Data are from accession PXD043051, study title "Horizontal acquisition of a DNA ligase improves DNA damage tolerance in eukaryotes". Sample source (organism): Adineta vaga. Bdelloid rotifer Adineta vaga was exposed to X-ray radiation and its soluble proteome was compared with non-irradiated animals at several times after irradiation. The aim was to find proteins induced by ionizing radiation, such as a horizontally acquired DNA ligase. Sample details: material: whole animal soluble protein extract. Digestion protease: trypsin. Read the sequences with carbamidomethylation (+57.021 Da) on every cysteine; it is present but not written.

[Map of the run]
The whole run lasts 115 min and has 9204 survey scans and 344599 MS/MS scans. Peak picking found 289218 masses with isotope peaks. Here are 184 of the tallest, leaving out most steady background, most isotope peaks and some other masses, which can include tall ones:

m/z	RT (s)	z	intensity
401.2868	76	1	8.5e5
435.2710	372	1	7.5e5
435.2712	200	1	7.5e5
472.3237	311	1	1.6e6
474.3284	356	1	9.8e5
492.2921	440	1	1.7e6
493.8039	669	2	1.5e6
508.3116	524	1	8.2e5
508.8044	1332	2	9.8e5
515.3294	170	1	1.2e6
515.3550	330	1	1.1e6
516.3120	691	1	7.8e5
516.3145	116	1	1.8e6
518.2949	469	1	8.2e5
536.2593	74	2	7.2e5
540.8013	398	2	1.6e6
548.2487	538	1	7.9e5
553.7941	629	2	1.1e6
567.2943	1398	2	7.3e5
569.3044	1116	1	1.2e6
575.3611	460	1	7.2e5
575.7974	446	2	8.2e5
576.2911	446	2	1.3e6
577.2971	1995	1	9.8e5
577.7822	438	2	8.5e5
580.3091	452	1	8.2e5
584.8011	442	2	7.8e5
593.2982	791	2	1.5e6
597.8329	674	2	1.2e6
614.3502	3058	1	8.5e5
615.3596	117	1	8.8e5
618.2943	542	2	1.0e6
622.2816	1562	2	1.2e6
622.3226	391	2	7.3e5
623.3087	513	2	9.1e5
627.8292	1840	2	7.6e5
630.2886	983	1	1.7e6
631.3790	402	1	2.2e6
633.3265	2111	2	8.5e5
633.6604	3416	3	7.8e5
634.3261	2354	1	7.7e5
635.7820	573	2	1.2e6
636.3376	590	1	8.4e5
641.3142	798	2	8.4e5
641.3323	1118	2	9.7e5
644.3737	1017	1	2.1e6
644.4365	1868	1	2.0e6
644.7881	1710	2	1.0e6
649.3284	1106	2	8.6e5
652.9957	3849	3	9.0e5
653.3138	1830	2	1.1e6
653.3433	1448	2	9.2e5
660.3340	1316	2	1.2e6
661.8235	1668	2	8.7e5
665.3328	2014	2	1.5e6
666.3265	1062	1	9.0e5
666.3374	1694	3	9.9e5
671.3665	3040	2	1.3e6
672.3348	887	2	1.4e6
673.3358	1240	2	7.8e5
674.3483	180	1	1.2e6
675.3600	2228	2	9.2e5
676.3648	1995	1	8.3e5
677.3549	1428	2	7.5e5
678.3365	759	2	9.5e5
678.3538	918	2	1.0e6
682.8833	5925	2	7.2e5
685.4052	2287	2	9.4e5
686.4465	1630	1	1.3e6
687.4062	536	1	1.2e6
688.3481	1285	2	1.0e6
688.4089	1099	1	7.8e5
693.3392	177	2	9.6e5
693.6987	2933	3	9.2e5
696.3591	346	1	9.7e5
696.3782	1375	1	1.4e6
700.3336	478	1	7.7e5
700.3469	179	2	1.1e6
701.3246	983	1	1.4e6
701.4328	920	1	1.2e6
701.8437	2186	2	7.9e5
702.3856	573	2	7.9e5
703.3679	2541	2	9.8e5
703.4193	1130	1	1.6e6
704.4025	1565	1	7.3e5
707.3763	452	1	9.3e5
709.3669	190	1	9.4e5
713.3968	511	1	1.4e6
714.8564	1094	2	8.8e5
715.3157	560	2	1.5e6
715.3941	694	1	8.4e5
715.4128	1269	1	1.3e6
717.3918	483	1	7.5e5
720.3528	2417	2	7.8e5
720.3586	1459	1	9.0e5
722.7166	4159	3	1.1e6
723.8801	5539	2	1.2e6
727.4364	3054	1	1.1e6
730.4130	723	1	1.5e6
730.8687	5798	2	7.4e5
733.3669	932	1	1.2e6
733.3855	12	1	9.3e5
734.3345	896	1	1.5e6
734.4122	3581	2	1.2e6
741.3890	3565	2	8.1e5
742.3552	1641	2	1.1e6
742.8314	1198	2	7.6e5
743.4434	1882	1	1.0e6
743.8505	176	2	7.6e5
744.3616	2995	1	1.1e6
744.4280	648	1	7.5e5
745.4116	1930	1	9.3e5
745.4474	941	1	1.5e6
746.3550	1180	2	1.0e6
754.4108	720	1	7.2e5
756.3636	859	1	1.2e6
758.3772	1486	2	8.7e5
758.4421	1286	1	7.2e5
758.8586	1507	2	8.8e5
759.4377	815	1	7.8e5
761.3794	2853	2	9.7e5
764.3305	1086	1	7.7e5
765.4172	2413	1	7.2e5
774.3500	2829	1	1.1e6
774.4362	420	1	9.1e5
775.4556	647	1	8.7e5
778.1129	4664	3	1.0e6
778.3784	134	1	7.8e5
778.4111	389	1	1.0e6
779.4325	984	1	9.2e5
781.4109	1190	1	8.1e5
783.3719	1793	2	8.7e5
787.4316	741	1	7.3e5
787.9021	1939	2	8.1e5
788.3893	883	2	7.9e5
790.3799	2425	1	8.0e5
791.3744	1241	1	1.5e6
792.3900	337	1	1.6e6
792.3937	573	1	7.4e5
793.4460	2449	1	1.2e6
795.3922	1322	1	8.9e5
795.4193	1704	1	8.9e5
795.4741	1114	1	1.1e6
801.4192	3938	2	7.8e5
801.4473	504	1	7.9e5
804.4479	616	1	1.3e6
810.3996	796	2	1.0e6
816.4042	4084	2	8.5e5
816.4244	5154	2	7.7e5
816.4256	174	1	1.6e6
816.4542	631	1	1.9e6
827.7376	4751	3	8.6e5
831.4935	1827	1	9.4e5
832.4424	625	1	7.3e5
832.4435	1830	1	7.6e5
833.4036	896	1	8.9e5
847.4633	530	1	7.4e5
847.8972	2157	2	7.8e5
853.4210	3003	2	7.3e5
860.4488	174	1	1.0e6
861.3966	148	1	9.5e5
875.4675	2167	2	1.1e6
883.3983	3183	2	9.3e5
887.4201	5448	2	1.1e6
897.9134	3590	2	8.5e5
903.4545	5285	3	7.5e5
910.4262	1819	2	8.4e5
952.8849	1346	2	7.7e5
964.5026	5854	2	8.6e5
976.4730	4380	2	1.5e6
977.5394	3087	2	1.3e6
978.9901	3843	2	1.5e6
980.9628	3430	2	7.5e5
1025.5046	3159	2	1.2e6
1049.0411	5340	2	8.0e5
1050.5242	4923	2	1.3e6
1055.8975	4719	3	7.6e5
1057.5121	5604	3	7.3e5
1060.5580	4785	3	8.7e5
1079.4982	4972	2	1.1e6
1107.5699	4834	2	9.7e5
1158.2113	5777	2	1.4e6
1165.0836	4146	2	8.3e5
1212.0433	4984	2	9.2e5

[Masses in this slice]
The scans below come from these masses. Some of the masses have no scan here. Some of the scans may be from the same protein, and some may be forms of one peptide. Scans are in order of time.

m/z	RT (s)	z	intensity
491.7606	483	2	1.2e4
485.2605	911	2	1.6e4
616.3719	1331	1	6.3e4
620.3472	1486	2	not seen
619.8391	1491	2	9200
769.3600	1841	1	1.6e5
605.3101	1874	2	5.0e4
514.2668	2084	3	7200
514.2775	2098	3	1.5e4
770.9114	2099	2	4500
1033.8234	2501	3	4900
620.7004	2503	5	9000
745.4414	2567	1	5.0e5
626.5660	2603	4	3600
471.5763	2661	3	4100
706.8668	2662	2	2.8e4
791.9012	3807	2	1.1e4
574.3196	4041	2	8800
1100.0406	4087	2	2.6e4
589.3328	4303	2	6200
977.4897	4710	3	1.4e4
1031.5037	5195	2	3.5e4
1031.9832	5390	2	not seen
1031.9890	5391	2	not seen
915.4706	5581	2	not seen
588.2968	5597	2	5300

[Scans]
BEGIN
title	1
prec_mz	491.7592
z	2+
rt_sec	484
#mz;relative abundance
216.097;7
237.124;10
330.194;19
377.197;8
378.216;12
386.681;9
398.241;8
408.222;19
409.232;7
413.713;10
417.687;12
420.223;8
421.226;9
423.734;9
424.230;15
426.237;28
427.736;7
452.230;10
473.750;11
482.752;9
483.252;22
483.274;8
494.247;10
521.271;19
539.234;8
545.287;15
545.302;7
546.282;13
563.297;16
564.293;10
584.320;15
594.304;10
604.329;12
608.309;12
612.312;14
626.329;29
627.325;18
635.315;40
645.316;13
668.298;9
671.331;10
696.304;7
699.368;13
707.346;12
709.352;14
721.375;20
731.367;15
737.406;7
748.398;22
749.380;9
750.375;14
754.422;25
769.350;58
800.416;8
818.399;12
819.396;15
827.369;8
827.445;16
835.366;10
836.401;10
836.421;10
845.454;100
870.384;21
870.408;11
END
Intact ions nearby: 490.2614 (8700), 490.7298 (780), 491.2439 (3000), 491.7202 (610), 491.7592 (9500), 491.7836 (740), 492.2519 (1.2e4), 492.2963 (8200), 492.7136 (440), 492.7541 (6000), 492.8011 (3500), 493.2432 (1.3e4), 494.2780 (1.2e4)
Annotation:
- 420.22: y3 +WSK
- 521.27: y4 +T
- 635.32: y5 +N
- 748.40: y6 +I
- 845.45: y7 +P
- 563.30: b5
- 749.38: b6 +W
- 836.40: b7 +S
- 827.45: y7-H2O
- 330.19: b3-H2O
- 545.29: b5-H2O
- 731.37: b6-H2O
- 818.40: b7-H2O
- 721.38: a6
- 482.75: precursor-H2O++
- 483.25: precursor-NH3++
- 426.24: int(PINT)
- 612.31: int(PINTW)
Likeliest peptide: HPINTWSK - 99%
Protein: TMEM205-like domain-containing protein (EDS130_LOCUS8657, A0A813XZV9, Adineta ricciae)

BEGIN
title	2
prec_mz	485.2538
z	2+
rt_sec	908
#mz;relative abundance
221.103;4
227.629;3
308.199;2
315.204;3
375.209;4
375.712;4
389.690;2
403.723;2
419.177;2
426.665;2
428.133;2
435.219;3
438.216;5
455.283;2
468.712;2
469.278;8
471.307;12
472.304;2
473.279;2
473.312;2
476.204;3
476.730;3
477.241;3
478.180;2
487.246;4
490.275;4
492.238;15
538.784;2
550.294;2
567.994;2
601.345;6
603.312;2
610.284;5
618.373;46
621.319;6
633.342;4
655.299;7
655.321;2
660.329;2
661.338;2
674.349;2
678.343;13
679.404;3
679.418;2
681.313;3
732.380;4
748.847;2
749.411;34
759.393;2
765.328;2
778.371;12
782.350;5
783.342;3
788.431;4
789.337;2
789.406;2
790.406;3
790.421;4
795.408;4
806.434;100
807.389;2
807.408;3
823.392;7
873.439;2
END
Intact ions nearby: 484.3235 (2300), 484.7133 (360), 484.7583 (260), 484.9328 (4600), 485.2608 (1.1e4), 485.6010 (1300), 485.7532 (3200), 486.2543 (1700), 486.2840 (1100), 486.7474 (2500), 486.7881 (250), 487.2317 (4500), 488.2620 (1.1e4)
Annotation:
- 315.20: y3 +PAK
- 471.31: y4 +R
- 618.37: y5 +F
- 749.41: y6 +M
- 375.21: y6++
- 806.43: y7 +G
- 403.72: y7++
- 655.30: b5
- 823.39: b7 +PA
- 601.35: y5-NH3
- 732.38: y6-NH3
- 789.41: y7-NH3
- 476.73: precursor-NH3++
- 435.22: int(MFR)
- 492.24: int(GMFR)
Likeliest peptide: YGMFRPAK - 95%
Protein: Uncharacterized protein (VCS650_LOCUS8950, A0A813Z540, Adineta steineri)

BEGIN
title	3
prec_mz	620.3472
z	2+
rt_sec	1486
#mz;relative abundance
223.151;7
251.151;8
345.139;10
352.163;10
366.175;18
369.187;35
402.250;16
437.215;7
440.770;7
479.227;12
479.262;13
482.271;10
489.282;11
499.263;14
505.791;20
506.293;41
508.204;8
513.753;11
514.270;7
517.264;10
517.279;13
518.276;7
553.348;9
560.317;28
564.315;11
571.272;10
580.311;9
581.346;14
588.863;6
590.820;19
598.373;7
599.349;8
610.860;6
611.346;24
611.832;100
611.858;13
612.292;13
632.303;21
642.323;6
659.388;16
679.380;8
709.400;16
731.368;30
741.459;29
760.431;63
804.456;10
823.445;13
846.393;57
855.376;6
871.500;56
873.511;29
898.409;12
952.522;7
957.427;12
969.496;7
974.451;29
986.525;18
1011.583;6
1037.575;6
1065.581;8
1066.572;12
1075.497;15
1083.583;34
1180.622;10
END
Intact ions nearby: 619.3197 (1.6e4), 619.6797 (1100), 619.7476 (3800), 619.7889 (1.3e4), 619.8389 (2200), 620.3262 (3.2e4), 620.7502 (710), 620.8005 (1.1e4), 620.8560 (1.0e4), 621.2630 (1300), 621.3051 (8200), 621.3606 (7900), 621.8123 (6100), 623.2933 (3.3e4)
Annotation:
- 489.28: y5
- 560.32: y6 +A
- 659.39: y7 +V
- 760.43: y8 +T
- 873.51: y9 +L
- 505.79: y10++ +H
- 366.18: b3 +VEH
- 479.26: b4 +L
- 580.31: b5 +T
- 679.38: b6 +V
- 506.29: y10++ isotope
Likeliest peptide: VEHLTVAVTGGR via the M+1 peak - 99%
Protein: Glutathione S-transferase (JYZ213_LOCUS5569, A0A818R999, Adineta steineri)

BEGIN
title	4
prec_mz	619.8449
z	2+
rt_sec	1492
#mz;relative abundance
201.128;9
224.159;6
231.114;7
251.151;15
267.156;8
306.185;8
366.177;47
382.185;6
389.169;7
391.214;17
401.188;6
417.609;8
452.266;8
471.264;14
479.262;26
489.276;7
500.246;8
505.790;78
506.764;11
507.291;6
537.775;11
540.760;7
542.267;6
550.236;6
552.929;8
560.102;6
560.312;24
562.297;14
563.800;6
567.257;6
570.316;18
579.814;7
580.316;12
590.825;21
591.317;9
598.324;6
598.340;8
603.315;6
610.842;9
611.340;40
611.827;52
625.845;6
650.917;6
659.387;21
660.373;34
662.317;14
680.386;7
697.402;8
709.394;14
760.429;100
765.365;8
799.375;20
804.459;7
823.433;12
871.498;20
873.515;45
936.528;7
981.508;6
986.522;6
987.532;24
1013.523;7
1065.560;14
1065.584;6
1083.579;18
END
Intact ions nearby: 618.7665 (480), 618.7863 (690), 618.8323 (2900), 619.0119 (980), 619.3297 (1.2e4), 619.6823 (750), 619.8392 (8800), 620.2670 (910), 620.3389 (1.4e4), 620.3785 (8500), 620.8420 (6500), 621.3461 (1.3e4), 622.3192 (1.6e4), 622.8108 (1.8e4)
Annotation:
- 489.28: y5
- 560.31: y6 +A
- 659.39: y7 +V
- 760.43: y8 +T
- 873.52: y9 +L
- 505.79: y10++ +H
- 570.32: y11++ +E
- 366.18: b3 +VEH
- 479.26: b4 +L
- 580.32: b5 +T
- 471.26: y5-H2O
- 562.30: b5-H2O
- 610.84: precursor-H2O++
- 611.34: precursor-NH3++
- 251.15: int(HL)
Likeliest peptide: VEHLTVAVTGGR - 98%
Protein: Glutathione S-transferase (JYZ213_LOCUS5569, A0A818R999, Adineta steineri)

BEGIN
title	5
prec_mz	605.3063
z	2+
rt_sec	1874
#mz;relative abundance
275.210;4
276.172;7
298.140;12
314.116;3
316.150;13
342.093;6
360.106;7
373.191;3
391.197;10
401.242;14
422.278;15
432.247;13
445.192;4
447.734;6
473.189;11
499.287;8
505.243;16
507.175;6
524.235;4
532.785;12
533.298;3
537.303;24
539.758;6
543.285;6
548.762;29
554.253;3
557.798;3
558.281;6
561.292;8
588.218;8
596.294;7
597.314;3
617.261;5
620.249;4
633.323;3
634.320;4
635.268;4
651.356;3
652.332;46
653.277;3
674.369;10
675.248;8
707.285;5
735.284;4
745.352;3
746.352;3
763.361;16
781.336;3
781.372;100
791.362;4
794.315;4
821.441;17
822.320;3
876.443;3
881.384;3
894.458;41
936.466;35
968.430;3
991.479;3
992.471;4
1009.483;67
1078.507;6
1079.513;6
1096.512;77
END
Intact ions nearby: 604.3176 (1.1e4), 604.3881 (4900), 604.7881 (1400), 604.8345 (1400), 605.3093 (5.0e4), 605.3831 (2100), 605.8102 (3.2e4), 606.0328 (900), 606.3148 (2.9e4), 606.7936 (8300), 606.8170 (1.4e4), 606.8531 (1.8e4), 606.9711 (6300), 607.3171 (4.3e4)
Annotation:
- 275.21: y2 +KK
- 422.28: y3 +F
- 537.30: y4 +D
- 652.33: y5 +D
- 781.37: y6 +E
- 391.20: y6++
- 894.46: y7 +I
- 447.73: y7++
- 1009.48: y8 +D
- 505.24: y8++
- 1096.51: y9 +S
- 548.76: y9++
- 316.15: b3 +LSD
- 558.28: b5 +IE
- 634.32: y5-H2O
- 763.36: y6-H2O
- 876.44: y7-H2O
- 991.48: y8-H2O
- 992.47: y8-NH3
- 1078.51: y9-H2O
- 539.76: y9-H2O++
- 298.14: b3-H2O
- 596.29: precursor-H2O++
- 276.17: int(FK)
- 342.09: int(EDD-H2O)
- 360.11: int(EDD)
- 445.19: int(SDIE)
- 473.19: int(DIED)
- 507.18: int(EDDF)
- 1079.51: y9-H2O isotope
Likeliest peptide: LSDIEDDFKK - 99%
Protein: GB1/RHD3-type G domain-containing protein (EDS130_LOCUS12655, A0A814DHJ0, Adineta ricciae)

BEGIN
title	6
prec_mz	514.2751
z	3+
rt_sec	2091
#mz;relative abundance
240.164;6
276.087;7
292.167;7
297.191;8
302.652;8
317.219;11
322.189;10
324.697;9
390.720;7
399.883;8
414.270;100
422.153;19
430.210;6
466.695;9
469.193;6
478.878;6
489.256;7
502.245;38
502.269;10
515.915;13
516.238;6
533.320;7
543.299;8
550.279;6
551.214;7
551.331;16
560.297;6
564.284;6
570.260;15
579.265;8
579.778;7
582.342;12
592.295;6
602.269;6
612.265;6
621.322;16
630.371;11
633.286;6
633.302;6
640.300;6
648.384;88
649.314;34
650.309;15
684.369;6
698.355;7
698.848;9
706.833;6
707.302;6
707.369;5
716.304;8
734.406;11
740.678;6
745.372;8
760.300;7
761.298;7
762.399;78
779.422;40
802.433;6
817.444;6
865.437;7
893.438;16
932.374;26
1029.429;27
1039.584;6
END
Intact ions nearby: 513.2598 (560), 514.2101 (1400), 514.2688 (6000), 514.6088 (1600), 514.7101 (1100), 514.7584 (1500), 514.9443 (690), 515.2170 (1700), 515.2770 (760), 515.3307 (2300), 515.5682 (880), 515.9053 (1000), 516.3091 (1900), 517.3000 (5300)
Annotation:
- 317.22: y3 +GLK
- 414.27: y4 +P
- 551.33: y5 +H
- 648.38: y6 +P
- 324.70: y6++
- 779.42: y7 +M
- 1039.58: y9 +FL
- 502.25: b4
- 649.31: b5 +F
- 762.40: b6 +L
- 893.44: b7 +M
- 564.28: b9++ +PH
- 698.36: y12-NH3++
- 745.37: b6-NH3
- 621.32: a5
- 734.41: a6
- 422.15: int(NCF)
- 489.26: int(FLMP)
Likeliest peptide: KVNCFLMPHPGLK - 99%
Protein: GB1/RHD3-type G domain-containing protein (EDS130_LOCUS12655, A0A814DHJ0, Adineta ricciae)

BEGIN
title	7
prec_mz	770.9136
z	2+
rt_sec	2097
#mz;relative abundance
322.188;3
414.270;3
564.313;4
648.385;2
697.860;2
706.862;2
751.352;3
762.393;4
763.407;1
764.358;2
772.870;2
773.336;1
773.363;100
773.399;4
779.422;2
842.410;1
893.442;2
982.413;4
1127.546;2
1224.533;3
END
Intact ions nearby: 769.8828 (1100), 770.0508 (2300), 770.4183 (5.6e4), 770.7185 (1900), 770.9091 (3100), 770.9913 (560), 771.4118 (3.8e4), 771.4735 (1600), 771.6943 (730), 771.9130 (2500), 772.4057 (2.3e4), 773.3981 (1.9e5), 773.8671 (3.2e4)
The same neutral mass as scan 6, at another charge and at about the same time. Recurring here: scan 6's b6, b7, y4, y6 and y7.
Annotation:
- 414.27: y4
- 648.39: y6 +PH
- 779.42: y7 +M
- 706.86: y12++
- 762.39: b6
- 893.44: b7 +M
- 1127.55: b9 +PH
- 697.86: b12++ +PGL
Likeliest peptide: KVNCFLMPHPGLK - 90%
Protein: GB1/RHD3-type G domain-containing protein (EDS130_LOCUS12655, A0A814DHJ0, Adineta ricciae)

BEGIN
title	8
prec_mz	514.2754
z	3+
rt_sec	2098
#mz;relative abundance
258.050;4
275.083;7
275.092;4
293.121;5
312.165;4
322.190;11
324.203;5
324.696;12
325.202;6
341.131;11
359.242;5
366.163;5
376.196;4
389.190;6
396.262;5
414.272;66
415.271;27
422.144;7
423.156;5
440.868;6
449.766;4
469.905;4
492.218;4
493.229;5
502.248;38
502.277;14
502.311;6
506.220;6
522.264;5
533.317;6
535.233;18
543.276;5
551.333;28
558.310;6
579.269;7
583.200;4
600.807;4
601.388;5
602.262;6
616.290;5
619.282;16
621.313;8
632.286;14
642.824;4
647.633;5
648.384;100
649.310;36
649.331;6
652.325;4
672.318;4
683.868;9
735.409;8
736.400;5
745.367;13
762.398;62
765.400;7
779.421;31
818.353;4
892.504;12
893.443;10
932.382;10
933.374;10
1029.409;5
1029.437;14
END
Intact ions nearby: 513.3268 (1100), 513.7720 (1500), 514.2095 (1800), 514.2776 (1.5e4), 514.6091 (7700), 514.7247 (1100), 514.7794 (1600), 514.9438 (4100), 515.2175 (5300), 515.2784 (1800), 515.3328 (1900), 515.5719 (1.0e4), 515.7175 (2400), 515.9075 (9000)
Same precursor as scan 6 and at about the same time. The peaks in common include that scan's b5, b6, b7, y4, y5, y6, y6++ and y7.
Annotation:
- 414.27: y4
- 551.33: y5 +H
- 648.38: y6 +P
- 324.70: y6++
- 779.42: y7 +M
- 892.50: y8 +L
- 502.25: b4
- 649.31: b5 +F
- 762.40: b6 +L
- 893.44: b7 +M
- 396.26: y4-H2O
- 324.20: b3-H2O
- 632.29: b5-NH3
- 745.37: b6-NH3
- 275.08: int(NC)
- 366.16: int(MPH)
- 502.28: int(PHPGL)
- 535.23: int(NCFL)
Likeliest peptide: KVNCFLMPHPGLK - 99%
Protein: GB1/RHD3-type G domain-containing protein (EDS130_LOCUS12655, A0A814DHJ0, Adineta ricciae)

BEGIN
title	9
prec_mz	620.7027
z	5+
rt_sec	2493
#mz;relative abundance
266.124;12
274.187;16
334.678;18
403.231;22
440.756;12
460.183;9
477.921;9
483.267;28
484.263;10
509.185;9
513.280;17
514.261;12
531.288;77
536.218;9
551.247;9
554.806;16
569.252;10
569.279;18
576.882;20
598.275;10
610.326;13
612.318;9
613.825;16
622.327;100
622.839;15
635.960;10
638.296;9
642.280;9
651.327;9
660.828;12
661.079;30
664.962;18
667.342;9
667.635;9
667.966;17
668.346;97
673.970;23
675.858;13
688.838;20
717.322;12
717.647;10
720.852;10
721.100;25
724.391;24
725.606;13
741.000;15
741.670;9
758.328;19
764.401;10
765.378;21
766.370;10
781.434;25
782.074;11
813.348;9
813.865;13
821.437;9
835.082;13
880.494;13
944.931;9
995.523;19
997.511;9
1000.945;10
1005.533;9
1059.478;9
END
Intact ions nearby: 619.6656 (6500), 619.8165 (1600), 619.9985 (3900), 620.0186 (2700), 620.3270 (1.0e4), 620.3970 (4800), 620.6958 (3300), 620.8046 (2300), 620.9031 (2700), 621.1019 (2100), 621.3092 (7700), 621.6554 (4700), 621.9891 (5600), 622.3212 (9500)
Annotation:
- 274.19: y2 +VR
- 403.23: y3 +E
- 531.29: y4 +Q
- 668.35: y5 +H
- 334.68: y5++
- 781.43: y6 +L
- 880.49: y7 +V
- 440.76: y7++
- 995.52: y8 +D
- 554.81: y9++ +L
- 675.86: y11++ +NQ
- 724.39: y12++ +P
- 483.27: y12+++
- 835.08: y21+++
- 460.18: b4
- 758.33: b13++
- 513.28: y4-H2O
- 514.26: y4-NH3
- 651.33: y5-NH3
- 764.40: y6-NH3
- 610.33: y10-NH3++
- 667.34: y11-NH3++
- 266.12: int(QH)
Likeliest peptide: AMEQHCGGDRPYIHPNQLDVLHQEVR - 99%
Protein: a variant or close relative of GB1/RHD3-type G domain-containing protein (EDS130_LOCUS12655, A0A814DHJ0, Adineta ricciae)

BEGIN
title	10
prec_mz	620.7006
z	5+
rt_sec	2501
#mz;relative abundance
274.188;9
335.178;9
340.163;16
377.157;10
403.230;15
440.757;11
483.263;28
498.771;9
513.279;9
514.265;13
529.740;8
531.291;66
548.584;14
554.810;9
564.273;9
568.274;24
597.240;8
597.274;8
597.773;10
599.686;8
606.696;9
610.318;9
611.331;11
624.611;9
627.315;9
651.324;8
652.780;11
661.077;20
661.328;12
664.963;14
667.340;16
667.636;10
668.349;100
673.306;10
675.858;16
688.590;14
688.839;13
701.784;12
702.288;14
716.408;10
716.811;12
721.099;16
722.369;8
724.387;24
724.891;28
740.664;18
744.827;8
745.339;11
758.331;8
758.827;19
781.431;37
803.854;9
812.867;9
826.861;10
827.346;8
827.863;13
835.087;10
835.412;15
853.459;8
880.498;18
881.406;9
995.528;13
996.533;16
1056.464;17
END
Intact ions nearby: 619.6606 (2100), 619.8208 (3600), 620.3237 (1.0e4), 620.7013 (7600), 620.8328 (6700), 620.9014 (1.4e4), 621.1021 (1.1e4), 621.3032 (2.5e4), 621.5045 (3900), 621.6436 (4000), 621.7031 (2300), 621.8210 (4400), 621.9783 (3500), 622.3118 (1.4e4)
The same precursor as scan 9 and at about the same time. The peaks in common include scan 9's y7, y7++, y8, y9++, y11++, y12++, y12+++ and y21+++.
Annotation:
- 274.19: y2 +VR
- 403.23: y3 +E
- 531.29: y4 +Q
- 668.35: y5 +H
- 781.43: y6 +L
- 880.50: y7 +V
- 440.76: y7++
- 995.53: y8 +D
- 554.81: y9++ +L
- 675.86: y11++ +NQ
- 724.39: y12++ +P
- 483.26: y12+++
- 835.09: y21+++
- 597.24: b5
- 701.78: b12++
- 758.33: b13++ +I
- 826.86: b14++ +H
- 740.66: b19+++
- 513.28: y4-H2O
- 514.27: y4-NH3
- 651.32: y5-NH3
- 610.32: y10-NH3++
- 667.34: y11-NH3++
- 340.16: int(PNQ)
- 568.27: int(PNQLD)
- 702.29: b12++ isotope
- 724.89: y12++ isotope
Likeliest peptide: AMEQHCGGDRPYIHPNQLDVLHQEVR - 99%
Protein: a variant or close relative of GB1/RHD3-type G domain-containing protein (EDS130_LOCUS12655, A0A814DHJ0, Adineta ricciae)

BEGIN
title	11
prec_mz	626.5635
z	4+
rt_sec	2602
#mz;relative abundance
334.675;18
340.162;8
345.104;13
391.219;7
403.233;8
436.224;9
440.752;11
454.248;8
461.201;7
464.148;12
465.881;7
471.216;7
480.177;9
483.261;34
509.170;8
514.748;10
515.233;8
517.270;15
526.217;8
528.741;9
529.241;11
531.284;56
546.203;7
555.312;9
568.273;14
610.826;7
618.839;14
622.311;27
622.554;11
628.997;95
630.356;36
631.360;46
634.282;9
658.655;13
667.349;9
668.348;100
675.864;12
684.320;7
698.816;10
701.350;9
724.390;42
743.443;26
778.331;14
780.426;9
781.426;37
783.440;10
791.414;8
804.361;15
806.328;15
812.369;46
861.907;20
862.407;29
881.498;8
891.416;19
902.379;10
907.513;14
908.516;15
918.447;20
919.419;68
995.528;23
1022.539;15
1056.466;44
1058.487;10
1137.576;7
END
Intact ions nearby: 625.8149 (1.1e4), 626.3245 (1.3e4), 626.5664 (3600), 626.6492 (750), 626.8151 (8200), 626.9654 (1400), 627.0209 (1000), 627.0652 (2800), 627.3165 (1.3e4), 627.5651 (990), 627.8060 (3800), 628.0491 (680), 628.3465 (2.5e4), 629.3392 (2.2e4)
Against scan 10, this peptide measures about 596.24 Da lighter. Recurring here: that scan's y4, y5, y6, y7++, y8, y11++, y12++ and y12+++. Shifted by that mass, divided by the ion's charge: that scan's b14++ to 528.74 (b9++ here).
Annotation:
- 403.23: y3 +EVR
- 531.28: y4 +Q
- 668.35: y5 +H
- 334.68: y5++
- 781.43: y6 +L
- 391.22: y6++
- 440.75: y7++ +V
- 995.53: y8 +D
- 618.84: y10++ +QL
- 675.86: y11++ +N
- 724.39: y12++ +P
- 483.26: y12+++
- 546.20: b5
- 806.33: b7 +PY
- 919.42: b8 +I
- 1056.47: b9 +H
- 528.74: b9++
- 634.28: b11++ +PN
- 465.88: b12+++ +Q
- 812.37: b14++ +LD
- 861.91: b15++ +V
- 918.45: b16++ +L
- 667.35: y11-NH3++
- 902.38: b8-NH3
- 778.33: a7
- 891.42: a8
- 622.31: precursor-NH3++++
- 340.16: int(PNQ)
- 568.27: int(PNQLD)
- 529.24: b9++ isotope
- 862.41: b15++ isotope
Likeliest peptide: CGGDRPYIHPNQLDVLHQEVR - 99%
Protein: a variant or close relative of GB1/RHD3-type G domain-containing protein (EDS130_LOCUS12655, A0A814DHJ0, Adineta ricciae)

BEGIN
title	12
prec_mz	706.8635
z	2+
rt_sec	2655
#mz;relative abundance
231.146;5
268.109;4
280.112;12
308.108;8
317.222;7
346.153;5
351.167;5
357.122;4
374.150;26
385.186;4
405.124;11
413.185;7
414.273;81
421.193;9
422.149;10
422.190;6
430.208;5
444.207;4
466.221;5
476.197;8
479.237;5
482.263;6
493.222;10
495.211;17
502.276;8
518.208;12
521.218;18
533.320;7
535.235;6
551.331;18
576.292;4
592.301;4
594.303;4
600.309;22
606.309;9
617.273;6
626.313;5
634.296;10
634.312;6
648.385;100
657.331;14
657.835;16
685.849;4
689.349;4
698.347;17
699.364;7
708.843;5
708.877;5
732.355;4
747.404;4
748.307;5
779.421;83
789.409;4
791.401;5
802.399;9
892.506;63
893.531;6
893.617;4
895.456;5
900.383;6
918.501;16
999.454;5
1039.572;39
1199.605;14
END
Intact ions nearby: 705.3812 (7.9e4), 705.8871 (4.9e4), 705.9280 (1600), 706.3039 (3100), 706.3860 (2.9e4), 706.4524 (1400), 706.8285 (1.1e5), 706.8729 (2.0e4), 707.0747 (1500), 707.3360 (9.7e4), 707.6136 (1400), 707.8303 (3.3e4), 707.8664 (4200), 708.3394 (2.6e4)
Against scan 6, the neutral mass is about 128.09 Da lighter. Recurring here: scan 6's y3, y4, y5, y6, y7 and y9. Shifted by that mass: that scan's b4 to 374.15 (b3 here), b5 to 521.22 (b4 here), b6 to 634.30 (b5 here).
Annotation:
- 317.22: y3 +GLK
- 414.27: y4 +P
- 551.33: y5 +H
- 648.39: y6 +P
- 779.42: y7 +M
- 892.51: y8 +L
- 1039.57: y9 +F
- 1199.61: y10 +C
- 600.31: y10++
- 657.33: y11++ +N
- 374.15: b3 +VNC
- 521.22: b4 +F
- 634.30: b5 +L
- 999.45: b8 +MPH
- 357.12: b3-NH3
- 617.27: b5-NH3
- 748.31: b6-NH3
- 346.15: a3
- 493.22: a4
- 606.31: a5
- 698.35: precursor-NH3++
- 280.11: int(CF-CO)
- 308.11: int(CF)
- 421.19: int(CFL)
- 422.15: int(NCF)
- 502.28: int(PHPGL)
- 535.24: int(NCFL)
- 657.84: y11++ isotope
Likeliest peptide: VNCFLMPHPGLK - 99%
Protein: GB1/RHD3-type G domain-containing protein (EDS130_LOCUS12655, A0A814DHJ0, Adineta ricciae)

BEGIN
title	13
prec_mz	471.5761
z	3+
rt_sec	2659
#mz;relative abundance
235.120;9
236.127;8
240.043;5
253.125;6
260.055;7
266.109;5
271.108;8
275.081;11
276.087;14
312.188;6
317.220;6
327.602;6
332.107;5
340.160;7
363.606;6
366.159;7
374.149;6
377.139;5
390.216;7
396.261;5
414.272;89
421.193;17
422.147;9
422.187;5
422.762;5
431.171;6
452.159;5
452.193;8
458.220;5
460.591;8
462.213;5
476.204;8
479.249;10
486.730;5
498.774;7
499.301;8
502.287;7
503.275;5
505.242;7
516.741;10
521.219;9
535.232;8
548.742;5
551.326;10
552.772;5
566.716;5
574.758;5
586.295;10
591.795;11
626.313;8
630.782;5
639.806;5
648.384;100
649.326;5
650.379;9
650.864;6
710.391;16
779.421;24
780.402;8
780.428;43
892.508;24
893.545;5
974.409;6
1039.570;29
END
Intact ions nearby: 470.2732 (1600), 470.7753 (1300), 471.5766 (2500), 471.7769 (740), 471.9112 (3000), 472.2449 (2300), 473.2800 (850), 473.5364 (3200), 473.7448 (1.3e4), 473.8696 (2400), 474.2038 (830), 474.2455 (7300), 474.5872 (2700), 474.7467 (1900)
The same neutral mass as scan 12, at another charge and at about the same time. The peaks in common include that scan's b4, y3, y4, y5, y6, y7, y8 and y9.
Annotation:
- 317.22: y3 +GLK
- 414.27: y4 +P
- 551.33: y5 +H
- 648.38: y6 +P
- 779.42: y7 +M
- 390.22: y7++
- 892.51: y8 +L
- 1039.57: y9 +F
- 374.15: b3 +VNC
- 521.22: b4 +F
- 396.26: y4-H2O
- 591.80: y10-NH3++
- 235.12: int(PH)
- 275.08: int(NC)
- 366.16: int(MPH)
- 421.19: int(CFL)
- 422.15: int(NCF)
- 535.23: int(NCFL)
Likeliest peptide: VNCFLMPHPGLK - 99%
Protein: GB1/RHD3-type G domain-containing protein (EDS130_LOCUS12655, A0A814DHJ0, Adineta ricciae)

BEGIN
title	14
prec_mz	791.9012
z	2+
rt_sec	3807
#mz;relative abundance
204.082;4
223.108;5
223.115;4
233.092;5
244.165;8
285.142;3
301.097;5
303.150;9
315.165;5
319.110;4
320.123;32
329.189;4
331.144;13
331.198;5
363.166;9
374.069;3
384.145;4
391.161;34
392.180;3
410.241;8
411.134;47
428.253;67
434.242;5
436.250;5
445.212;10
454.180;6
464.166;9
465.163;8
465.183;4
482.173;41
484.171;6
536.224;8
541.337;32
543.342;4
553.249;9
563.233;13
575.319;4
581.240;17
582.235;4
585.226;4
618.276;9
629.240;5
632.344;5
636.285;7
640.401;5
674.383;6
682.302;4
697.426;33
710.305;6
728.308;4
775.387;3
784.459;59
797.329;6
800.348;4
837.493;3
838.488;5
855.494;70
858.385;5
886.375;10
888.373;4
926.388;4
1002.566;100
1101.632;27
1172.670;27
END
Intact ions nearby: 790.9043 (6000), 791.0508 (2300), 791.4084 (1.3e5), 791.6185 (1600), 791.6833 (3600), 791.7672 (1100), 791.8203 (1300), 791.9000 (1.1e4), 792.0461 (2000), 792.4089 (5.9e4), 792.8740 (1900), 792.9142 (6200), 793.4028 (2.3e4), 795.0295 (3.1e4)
Annotation:
- 244.17: y2 +PK
- 331.20: y3 +S
- 428.25: y4 +P
- 541.34: y5 +L
- 640.40: y6 +V
- 697.43: y7 +G
- 784.46: y8 +S
- 855.49: y9 +A
- 1002.57: y10 +F
- 1101.63: y11 +V
- 1172.67: y12 +A
- 411.13: b3 +SYC
- 482.17: b4 +A
- 581.24: b5 +V
- 728.31: b6 +F
- 886.38: b8 +AS
- 410.24: y4-H2O
- 837.49: y9-H2O
- 233.09: b2-H2O
- 563.23: b5-H2O
- 710.31: b6-H2O
- 223.11: a2
- 858.39: a8
- 315.17: int(ASGV)
- 331.14: int(CAV)
- 363.17: int(FASG)
Likeliest peptide: SYCAVFASGVLPSPK - 99%
Protein: GB1/RHD3-type G domain-containing protein (EDS130_LOCUS12655, A0A814DHJ0, Adineta ricciae)

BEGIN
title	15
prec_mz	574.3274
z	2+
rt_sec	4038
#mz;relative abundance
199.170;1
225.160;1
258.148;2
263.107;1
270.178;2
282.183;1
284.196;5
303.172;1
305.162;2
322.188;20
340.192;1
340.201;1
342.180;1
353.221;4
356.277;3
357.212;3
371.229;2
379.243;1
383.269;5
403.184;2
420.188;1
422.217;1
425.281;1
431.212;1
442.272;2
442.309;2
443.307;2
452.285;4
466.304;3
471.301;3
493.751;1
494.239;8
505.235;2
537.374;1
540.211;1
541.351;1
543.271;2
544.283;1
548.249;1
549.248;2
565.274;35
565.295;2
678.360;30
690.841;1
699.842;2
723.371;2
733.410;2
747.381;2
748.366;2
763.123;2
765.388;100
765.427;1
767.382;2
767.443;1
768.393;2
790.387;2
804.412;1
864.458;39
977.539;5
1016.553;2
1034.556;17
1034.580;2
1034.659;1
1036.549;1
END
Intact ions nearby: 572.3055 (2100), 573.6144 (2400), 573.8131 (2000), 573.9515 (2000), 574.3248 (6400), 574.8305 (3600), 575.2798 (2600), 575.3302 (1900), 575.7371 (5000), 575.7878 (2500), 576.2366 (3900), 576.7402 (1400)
Annotation:
- 322.19: y2 +FR
- 494.24: y4 +GD
- 565.27: y5 +A
- 678.36: y6 +I
- 765.39: y7 +S
- 864.46: y8 +V
- 977.54: y9 +L
- 1034.56: y10 +G
- 284.20: b3 +IGL
- 383.27: b4 +V
- 305.16: y2-NH3
- 420.19: y3-NH3
- 548.25: y5-NH3
- 747.38: y7-H2O
- 748.37: y7-NH3
- 1016.55: y10-H2O
- 452.29: b5-H2O
- 357.21: int(GLVS)
- 371.23: int(VSIA)
Likeliest peptide: IGLVSIAGDFR - 99%
Protein: GB1/RHD3-type G domain-containing protein (EDS130_LOCUS12655, A0A814DHJ0, Adineta ricciae)

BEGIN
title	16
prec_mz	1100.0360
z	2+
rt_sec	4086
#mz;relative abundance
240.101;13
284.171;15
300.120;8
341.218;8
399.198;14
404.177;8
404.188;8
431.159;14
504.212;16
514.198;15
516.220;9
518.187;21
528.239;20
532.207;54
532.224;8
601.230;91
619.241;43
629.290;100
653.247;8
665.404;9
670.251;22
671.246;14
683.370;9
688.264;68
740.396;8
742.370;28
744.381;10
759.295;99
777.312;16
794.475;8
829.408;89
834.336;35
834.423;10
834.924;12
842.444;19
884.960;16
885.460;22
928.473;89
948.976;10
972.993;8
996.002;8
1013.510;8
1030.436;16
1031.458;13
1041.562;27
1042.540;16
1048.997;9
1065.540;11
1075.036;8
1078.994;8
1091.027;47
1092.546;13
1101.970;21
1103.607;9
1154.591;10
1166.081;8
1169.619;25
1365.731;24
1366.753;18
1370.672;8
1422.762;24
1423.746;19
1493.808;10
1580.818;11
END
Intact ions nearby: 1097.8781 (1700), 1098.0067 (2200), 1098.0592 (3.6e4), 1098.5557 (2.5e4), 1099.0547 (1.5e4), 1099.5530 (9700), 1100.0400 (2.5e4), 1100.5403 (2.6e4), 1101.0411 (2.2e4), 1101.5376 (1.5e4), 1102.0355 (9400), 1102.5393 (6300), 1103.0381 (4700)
Annotation:
- 284.17: y2 +HK
- 399.20: y3 +D
- 528.24: y4 +E
- 629.29: y5 +T
- 742.37: y6 +I
- 829.41: y7 +S
- 928.47: y8 +V
- 1041.56: y9 +I
- 1169.62: y10 +Q
- 1365.73: y12 +PV
- 683.37: y12++
- 1422.76: y13 +G
- 1493.81: y14 +A
- 1580.82: y15 +S
- 834.42: y16++ +S
- 884.96: y17++ +T
- 948.98: y18++ +Q
- 1013.51: y19++ +E
- 431.16: b3 +[Acetyl]-MEQ
- 532.21: b4 +T
- 619.24: b5 +S
- 777.31: b7 +SA
- 834.34: b8 +G
- 1030.44: b10 +PV
- 1370.67: b13 +QIV
- 514.20: b4-H2O
- 601.23: b5-H2O
- 688.26: b6-H2O
- 759.30: b7-H2O
- 504.21: a4
- 1091.03: precursor-H2O++
- 341.22: int(VQI)
- 404.18: int(QTSS)
- 834.92: y16++ isotope
- 885.46: y17++ isotope
Likeliest peptide: [Acetyl]-MEQTSSAGPVQIVSITEDHK - 99%
Protein: GB1/RHD3-type G domain-containing protein (EDS130_LOCUS12655, A0A814DHJ0, Adineta ricciae)

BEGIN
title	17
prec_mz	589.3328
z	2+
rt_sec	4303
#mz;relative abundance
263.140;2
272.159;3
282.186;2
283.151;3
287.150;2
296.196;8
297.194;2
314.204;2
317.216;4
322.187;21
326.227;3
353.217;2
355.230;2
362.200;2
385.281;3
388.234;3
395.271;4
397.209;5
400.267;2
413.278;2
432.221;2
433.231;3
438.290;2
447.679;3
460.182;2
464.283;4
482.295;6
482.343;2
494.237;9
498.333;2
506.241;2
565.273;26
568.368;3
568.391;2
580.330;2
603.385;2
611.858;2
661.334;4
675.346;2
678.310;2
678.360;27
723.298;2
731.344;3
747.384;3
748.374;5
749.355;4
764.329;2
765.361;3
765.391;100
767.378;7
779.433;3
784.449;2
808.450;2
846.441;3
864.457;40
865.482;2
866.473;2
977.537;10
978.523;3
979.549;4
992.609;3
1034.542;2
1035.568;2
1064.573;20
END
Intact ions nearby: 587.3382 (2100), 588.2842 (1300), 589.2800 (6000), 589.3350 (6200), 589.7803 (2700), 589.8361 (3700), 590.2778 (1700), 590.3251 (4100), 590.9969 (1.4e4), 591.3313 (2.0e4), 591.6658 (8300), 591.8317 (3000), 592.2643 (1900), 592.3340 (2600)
Annotation:
- 322.19: y2 +FR
- 494.24: y4 +GD
- 565.27: y5 +A
- 678.36: y6 +I
- 765.39: y7 +S
- 864.46: y8 +V
- 977.54: y9 +L
- 1064.57: y10 +S
- 314.20: b3 +ISL
- 413.28: b4 +V
- 661.33: y6-NH3
- 747.38: y7-H2O
- 748.37: y7-NH3
- 846.44: y8-H2O
- 296.20: b3-H2O
- 395.27: b4-H2O
- 482.30: b5-H2O
- 385.28: a4
- 580.33: precursor-H2O++
- 272.16: int(SIA)
Likeliest peptide: ISLVSIAGDFR - 99%
Protein: a variant or close relative of GB1/RHD3-type G domain-containing protein (EDS130_LOCUS12655, A0A814DHJ0, Adineta ricciae)

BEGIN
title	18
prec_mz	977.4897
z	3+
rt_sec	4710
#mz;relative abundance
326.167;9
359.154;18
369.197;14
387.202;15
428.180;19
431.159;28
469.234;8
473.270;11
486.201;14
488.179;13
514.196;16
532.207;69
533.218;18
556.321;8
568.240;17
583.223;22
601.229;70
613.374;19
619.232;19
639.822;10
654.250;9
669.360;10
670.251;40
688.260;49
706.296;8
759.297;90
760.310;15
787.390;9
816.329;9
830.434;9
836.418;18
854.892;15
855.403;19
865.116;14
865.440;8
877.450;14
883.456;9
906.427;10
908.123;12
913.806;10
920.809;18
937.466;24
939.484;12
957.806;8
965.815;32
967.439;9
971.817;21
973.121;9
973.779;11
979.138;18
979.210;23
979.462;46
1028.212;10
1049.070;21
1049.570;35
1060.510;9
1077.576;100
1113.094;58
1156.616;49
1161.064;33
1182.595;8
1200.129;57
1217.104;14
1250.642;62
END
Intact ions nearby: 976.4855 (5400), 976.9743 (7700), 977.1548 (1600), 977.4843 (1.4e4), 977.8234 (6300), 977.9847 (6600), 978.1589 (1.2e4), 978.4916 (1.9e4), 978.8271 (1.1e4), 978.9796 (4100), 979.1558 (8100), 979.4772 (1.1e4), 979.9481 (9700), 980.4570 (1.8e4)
Relative to scan 16, this peptide measures about 731.39 Da heavier. Shared peaks include scan 16's b3 and b4. Shifted by that mass, divided by the ion's charge: that scan's y12++ to 1049.07 (y18++ here), y16++ to 1200.13 (y22++ here), y17++ to 1250.64 (y23++ here).
Annotation:
- 830.43: y14++
- 1049.07: y18++
- 1077.58: y19++ +G
- 1113.09: y20++ +A
- 1156.62: y21++ +S
- 1200.13: y22++ +S
- 1250.64: y23++ +T
- 431.16: b3 +[Acetyl]-MEQ
- 532.21: b4 +T
- 514.20: b4-H2O
- 601.23: b5-H2O
- 688.26: b6-H2O
- 759.30: b7-H2O
- 971.82: precursor-NH3+++
- 359.15: int(EQT)
- 1049.57: y18++ isotope
Likeliest peptide: [Acetyl]-MEQTSSAGPVQIVSITEDHKFVLDEK - 90%
Protein: GB1/RHD3-type G domain-containing protein (EDS130_LOCUS12655, A0A814DHJ0, Adineta ricciae)

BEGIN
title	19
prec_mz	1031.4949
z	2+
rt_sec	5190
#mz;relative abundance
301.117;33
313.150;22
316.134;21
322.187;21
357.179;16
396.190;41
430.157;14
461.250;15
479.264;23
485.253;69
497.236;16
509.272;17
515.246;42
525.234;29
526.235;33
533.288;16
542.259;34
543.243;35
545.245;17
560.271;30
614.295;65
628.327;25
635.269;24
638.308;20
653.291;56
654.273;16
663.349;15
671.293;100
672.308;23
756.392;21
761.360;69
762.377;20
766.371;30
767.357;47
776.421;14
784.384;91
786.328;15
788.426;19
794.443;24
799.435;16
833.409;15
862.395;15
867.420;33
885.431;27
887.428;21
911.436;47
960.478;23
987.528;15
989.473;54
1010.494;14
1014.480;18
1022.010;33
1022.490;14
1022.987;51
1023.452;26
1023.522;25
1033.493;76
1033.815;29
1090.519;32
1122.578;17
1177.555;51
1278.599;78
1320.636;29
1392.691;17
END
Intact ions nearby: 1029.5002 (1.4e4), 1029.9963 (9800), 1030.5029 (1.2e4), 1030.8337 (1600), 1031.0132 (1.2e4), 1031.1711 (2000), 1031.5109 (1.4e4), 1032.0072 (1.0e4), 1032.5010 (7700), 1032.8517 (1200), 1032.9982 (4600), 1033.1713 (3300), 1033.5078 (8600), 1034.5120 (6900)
Annotation:
- 322.19: y2 +FR
- 485.25: y3 +Y
- 614.30: y4 +E
- 761.36: y5 +F
- 989.47: y7 +DL
- 1090.52: y8 +T
- 1177.56: y9 +S
- 1278.60: y10 +T
- 357.18: b3 +EIN
- 543.24: b5 +GE
- 671.29: b6 +Q
- 784.38: b7 +I
- 885.43: b8 +T
- 396.19: b4-H2O
- 525.23: b5-H2O
- 653.29: b6-H2O
- 654.27: b6-NH3
- 766.37: b7-H2O
- 767.36: b7-NH3
- 867.42: b8-H2O
- 515.25: a5
- 756.39: a7
- 1022.49: precursor-H2O++
- 1022.99: precursor-NH3++
Likeliest peptide: EINGEQITSTDLFEYFR - 99%
Protein: GB1/RHD3-type G domain-containing protein (EDS130_LOCUS12655, A0A814DHJ0, Adineta ricciae)

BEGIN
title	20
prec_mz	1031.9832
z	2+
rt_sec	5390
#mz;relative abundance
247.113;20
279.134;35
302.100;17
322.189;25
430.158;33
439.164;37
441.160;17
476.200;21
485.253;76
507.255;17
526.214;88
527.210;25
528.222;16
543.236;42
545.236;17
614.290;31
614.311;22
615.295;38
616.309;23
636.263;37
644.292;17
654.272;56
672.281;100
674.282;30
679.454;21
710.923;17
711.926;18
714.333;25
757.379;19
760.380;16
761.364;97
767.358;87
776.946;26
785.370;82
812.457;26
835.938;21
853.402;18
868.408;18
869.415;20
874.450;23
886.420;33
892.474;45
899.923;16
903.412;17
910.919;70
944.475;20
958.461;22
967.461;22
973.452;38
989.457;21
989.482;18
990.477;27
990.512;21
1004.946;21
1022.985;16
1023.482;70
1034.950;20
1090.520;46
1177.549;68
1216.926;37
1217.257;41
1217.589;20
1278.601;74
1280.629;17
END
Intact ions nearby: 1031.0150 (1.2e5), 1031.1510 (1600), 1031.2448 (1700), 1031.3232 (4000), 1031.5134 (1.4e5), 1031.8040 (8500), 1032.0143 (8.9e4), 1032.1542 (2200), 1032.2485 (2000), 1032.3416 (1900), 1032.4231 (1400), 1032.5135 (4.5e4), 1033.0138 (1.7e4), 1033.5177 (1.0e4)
Compared with scan 19, this peptide measures about 0.98 Da heavier. Recurring here: that scan's y2, y3, y4, y5, y7, y8, y9 and y10. Moved by the same mass: that scan's b6 to 672.28, b7 to 785.37, b8 to 886.42.
Annotation:
- 322.19: y2 +FR
- 485.25: y3 +Y
- 614.29: y4 +E
- 761.36: y5 +F
- 874.45: y6 +L
- 989.48: y7 +D
- 1090.52: y8 +T
- 1177.55: y9 +S
- 1278.60: y10 +T
- 760.38: y12++ +QI
- 853.40: y14++ +GE
- 910.92: y15++ +N[Deamidated]
- 967.46: y16++ +I
- 672.28: b6
- 785.37: b7 +I
- 886.42: b8 +T
- 973.45: b9 +S
- 958.46: y16-H2O++
- 526.21: b5-H2O
- 654.27: b6-H2O
- 767.36: b7-H2O
- 868.41: b8-H2O
- 644.29: a6
- 757.38: a7
- 1022.99: precursor-H2O++
- 1023.48: precursor-NH3++
- 302.10: int(N[Deamidated]GE)
- 430.16: int(N[Deamidated]GEQ)
Likeliest peptide: EIN[Deamidated]GEQITSTDLFEYFR - 98%
Protein: GB1/RHD3-type G domain-containing protein (EDS130_LOCUS12655, A0A814DHJ0, Adineta ricciae)

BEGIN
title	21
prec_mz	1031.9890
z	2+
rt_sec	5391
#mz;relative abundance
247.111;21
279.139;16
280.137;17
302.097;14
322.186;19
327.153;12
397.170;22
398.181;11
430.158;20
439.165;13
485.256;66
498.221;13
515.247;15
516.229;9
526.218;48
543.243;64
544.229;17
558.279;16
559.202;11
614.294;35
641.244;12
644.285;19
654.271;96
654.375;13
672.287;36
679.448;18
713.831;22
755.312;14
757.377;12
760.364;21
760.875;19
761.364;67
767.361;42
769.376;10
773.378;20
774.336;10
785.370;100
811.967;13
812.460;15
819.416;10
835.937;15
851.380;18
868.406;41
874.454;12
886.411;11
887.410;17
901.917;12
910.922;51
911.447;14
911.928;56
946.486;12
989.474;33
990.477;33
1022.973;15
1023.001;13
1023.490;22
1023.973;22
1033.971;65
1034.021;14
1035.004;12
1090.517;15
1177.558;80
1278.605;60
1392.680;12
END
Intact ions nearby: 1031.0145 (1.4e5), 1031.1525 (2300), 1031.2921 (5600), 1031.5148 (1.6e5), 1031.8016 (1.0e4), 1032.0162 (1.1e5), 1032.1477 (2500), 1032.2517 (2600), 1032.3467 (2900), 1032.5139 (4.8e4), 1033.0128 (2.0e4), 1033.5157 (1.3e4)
The same precursor as scan 20 and at about the same time. Recurring here: scan 20's y4, y5, y6, y7, y8, y9, y10 and y15++.
Annotation:
- 322.19: y2 +FR
- 485.26: y3 +Y
- 614.29: y4 +E
- 761.36: y5 +F
- 874.45: y6 +L
- 989.47: y7 +D
- 1090.52: y8 +T
- 1177.56: y9 +S
- 1278.61: y10 +T
- 910.92: y15++
- 544.23: b5
- 672.29: b6 +Q
- 785.37: b7 +I
- 886.41: b8 +T
- 901.92: y15-H2O++
- 397.17: b4-H2O
- 526.22: b5-H2O
- 654.27: b6-H2O
- 767.36: b7-H2O
- 868.41: b8-H2O
- 516.23: a5
- 757.38: a7
- 1022.97: precursor-H2O++
- 302.10: int(N[Deamidated]GE)
- 430.16: int(N[Deamidated]GEQ)
- 990.48: y7 isotope
Likeliest peptide: EIN[Deamidated]GEQITSTDLFEYFR - 99%
Protein: GB1/RHD3-type G domain-containing protein (EDS130_LOCUS12655, A0A814DHJ0, Adineta ricciae)

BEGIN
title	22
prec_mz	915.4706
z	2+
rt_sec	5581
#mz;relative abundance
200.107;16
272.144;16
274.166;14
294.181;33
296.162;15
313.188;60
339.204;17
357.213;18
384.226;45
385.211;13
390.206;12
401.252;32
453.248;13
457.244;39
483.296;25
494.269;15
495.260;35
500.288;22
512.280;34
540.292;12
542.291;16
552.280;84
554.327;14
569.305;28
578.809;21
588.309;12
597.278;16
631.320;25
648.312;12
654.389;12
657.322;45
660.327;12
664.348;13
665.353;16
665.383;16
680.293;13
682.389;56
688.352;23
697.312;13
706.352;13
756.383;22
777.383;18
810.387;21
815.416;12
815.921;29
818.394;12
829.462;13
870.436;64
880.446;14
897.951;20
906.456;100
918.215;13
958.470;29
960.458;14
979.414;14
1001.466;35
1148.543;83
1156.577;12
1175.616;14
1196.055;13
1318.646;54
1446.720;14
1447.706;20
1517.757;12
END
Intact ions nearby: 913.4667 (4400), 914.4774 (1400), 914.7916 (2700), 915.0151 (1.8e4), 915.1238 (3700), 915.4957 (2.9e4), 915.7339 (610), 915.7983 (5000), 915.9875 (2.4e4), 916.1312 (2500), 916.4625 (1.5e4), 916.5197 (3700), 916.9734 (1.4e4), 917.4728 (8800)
Annotation:
- 294.18: y2 +FK
- 457.24: y3 +Y
- 657.32: y5 +AE
- 756.38: y6 +V
- 870.44: y7 +N
- 1001.47: y8 +M
- 1148.54: y9 +F
- 631.32: y10++ +L
- 1318.65: y11 +G
- 1446.72: y12 +Q
- 1517.76: y13 +A
- 815.92: y14++ +L
- 313.19: b3 +QAL
- 384.23: b4 +A
- 512.28: b5 +Q
- 569.31: b6 +G
- 682.39: b7 +L
- 829.46: b8 +F
- 296.16: b3-NH3
- 494.27: b5-H2O
- 495.26: b5-NH3
- 552.28: b6-NH3
- 665.35: b7-NH3
- 1156.58: b11-NH3
- 654.39: a7
- 906.46: precursor-H2O++
Likeliest peptide: QALAQGLFMNVAEYFK - 99%
Protein: RNA helicase (EDS130_LOCUS9043, A0A813YL93, Adineta ricciae)

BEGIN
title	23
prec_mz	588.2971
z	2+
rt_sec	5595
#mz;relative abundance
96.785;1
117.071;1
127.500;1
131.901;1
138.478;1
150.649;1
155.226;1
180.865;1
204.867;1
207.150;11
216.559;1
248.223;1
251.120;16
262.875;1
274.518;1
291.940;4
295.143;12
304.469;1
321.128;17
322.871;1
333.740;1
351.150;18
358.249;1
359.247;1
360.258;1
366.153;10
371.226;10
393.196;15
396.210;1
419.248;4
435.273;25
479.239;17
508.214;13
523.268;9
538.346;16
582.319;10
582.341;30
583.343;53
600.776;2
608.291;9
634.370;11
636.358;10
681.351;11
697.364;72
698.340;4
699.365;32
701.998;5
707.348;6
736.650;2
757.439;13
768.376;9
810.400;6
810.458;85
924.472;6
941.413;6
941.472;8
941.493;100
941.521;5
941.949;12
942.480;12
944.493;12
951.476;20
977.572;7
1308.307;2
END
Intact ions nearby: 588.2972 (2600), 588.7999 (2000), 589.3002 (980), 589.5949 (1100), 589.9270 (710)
Annotation:
- 435.27: y3 +FLR
- 582.34: y4 +F
- 697.36: y5 +D
- 810.46: y6 +L
- 941.49: y7 +M
- 366.15: b3 +SFM
- 479.24: b4 +L
- 924.47: y7-NH3
- 295.14: int(FF)
Likeliest peptide: SFMLDFFLR - 95%
Protein: GB1/RHD3-type G domain-containing protein (EDS130_LOCUS12655, A0A814DHJ0, Adineta ricciae)

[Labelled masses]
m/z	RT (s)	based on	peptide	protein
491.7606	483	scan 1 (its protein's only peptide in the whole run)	HPINTWSK	TMEM205-like domain-containing protein (A0A813XZV9) (rests on one peptide)
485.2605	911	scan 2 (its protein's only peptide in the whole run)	YGMFRPAK	Uncharacterized protein (A0A813Z540) (rests on one peptide)
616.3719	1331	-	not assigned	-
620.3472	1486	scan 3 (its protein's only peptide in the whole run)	VEHLTVAVTGGR via the M+1 peak	Glutathione S-transferase (A0A818R999) (rests on one peptide)
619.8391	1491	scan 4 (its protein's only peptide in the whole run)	VEHLTVAVTGGR	Glutathione S-transferase (A0A818R999) (rests on one peptide)
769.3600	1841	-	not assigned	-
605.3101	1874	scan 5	LSDIEDDFKK	GB1/RHD3-type G domain-containing protein (A0A814DHJ0)
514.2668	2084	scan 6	KVNCFLMPHPGLK	GB1/RHD3-type G domain-containing protein (A0A814DHJ0)
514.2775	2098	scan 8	KVNCFLMPHPGLK	GB1/RHD3-type G domain-containing protein (A0A814DHJ0)
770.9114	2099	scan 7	KVNCFLMPHPGLK	GB1/RHD3-type G domain-containing protein (A0A814DHJ0)
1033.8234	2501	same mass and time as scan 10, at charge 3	AMEQHCGGDRPYIHPNQLDVLHQEVR	a variant or close relative of GB1/RHD3-type G domain-containing protein (A0A814DHJ0)
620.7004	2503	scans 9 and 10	AMEQHCGGDRPYIHPNQLDVLHQEVR	a variant or close relative of GB1/RHD3-type G domain-containing protein (A0A814DHJ0)
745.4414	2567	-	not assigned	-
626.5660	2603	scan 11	CGGDRPYIHPNQLDVLHQEVR	a variant or close relative of GB1/RHD3-type G domain-containing protein (A0A814DHJ0)
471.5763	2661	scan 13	VNCFLMPHPGLK	GB1/RHD3-type G domain-containing protein (A0A814DHJ0)
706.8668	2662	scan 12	VNCFLMPHPGLK	GB1/RHD3-type G domain-containing protein (A0A814DHJ0)
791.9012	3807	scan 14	SYCAVFASGVLPSPK	GB1/RHD3-type G domain-containing protein (A0A814DHJ0)
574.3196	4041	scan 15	IGLVSIAGDFR	GB1/RHD3-type G domain-containing protein (A0A814DHJ0)
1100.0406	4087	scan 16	[Acetyl]-MEQTSSAGPVQIVSITEDHK	GB1/RHD3-type G domain-containing protein (A0A814DHJ0)
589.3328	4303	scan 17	ISLVSIAGDFR	a variant or close relative of GB1/RHD3-type G domain-containing protein (A0A814DHJ0)
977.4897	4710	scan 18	[Acetyl]-MEQTSSAGPVQIVSITEDHKFVLDEK	GB1/RHD3-type G domain-containing protein (A0A814DHJ0)
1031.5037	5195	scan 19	EINGEQITSTDLFEYFR	GB1/RHD3-type G domain-containing protein (A0A814DHJ0)
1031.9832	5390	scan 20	EIN[Deamidated]GEQITSTDLFEYFR	GB1/RHD3-type G domain-containing protein (A0A814DHJ0)
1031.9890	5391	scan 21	EIN[Deamidated]GEQITSTDLFEYFR	GB1/RHD3-type G domain-containing protein (A0A814DHJ0)
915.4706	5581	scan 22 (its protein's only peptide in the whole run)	QALAQGLFMNVAEYFK	RNA helicase (A0A813YL93) (rests on one peptide)
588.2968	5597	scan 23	SFMLDFFLR	GB1/RHD3-type G domain-containing protein (A0A814DHJ0)

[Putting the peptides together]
- Scans 5, 6, 7, 8, 9, 10, 11, 12, 13, 14, 15, 16, 17, 18, 19, 20, 21 and 23: 12 peptides of GB1/RHD3-type G domain-containing protein (EDS130_LOCUS12655, A0A814DHJ0, Adineta ricciae) or of its close relatives.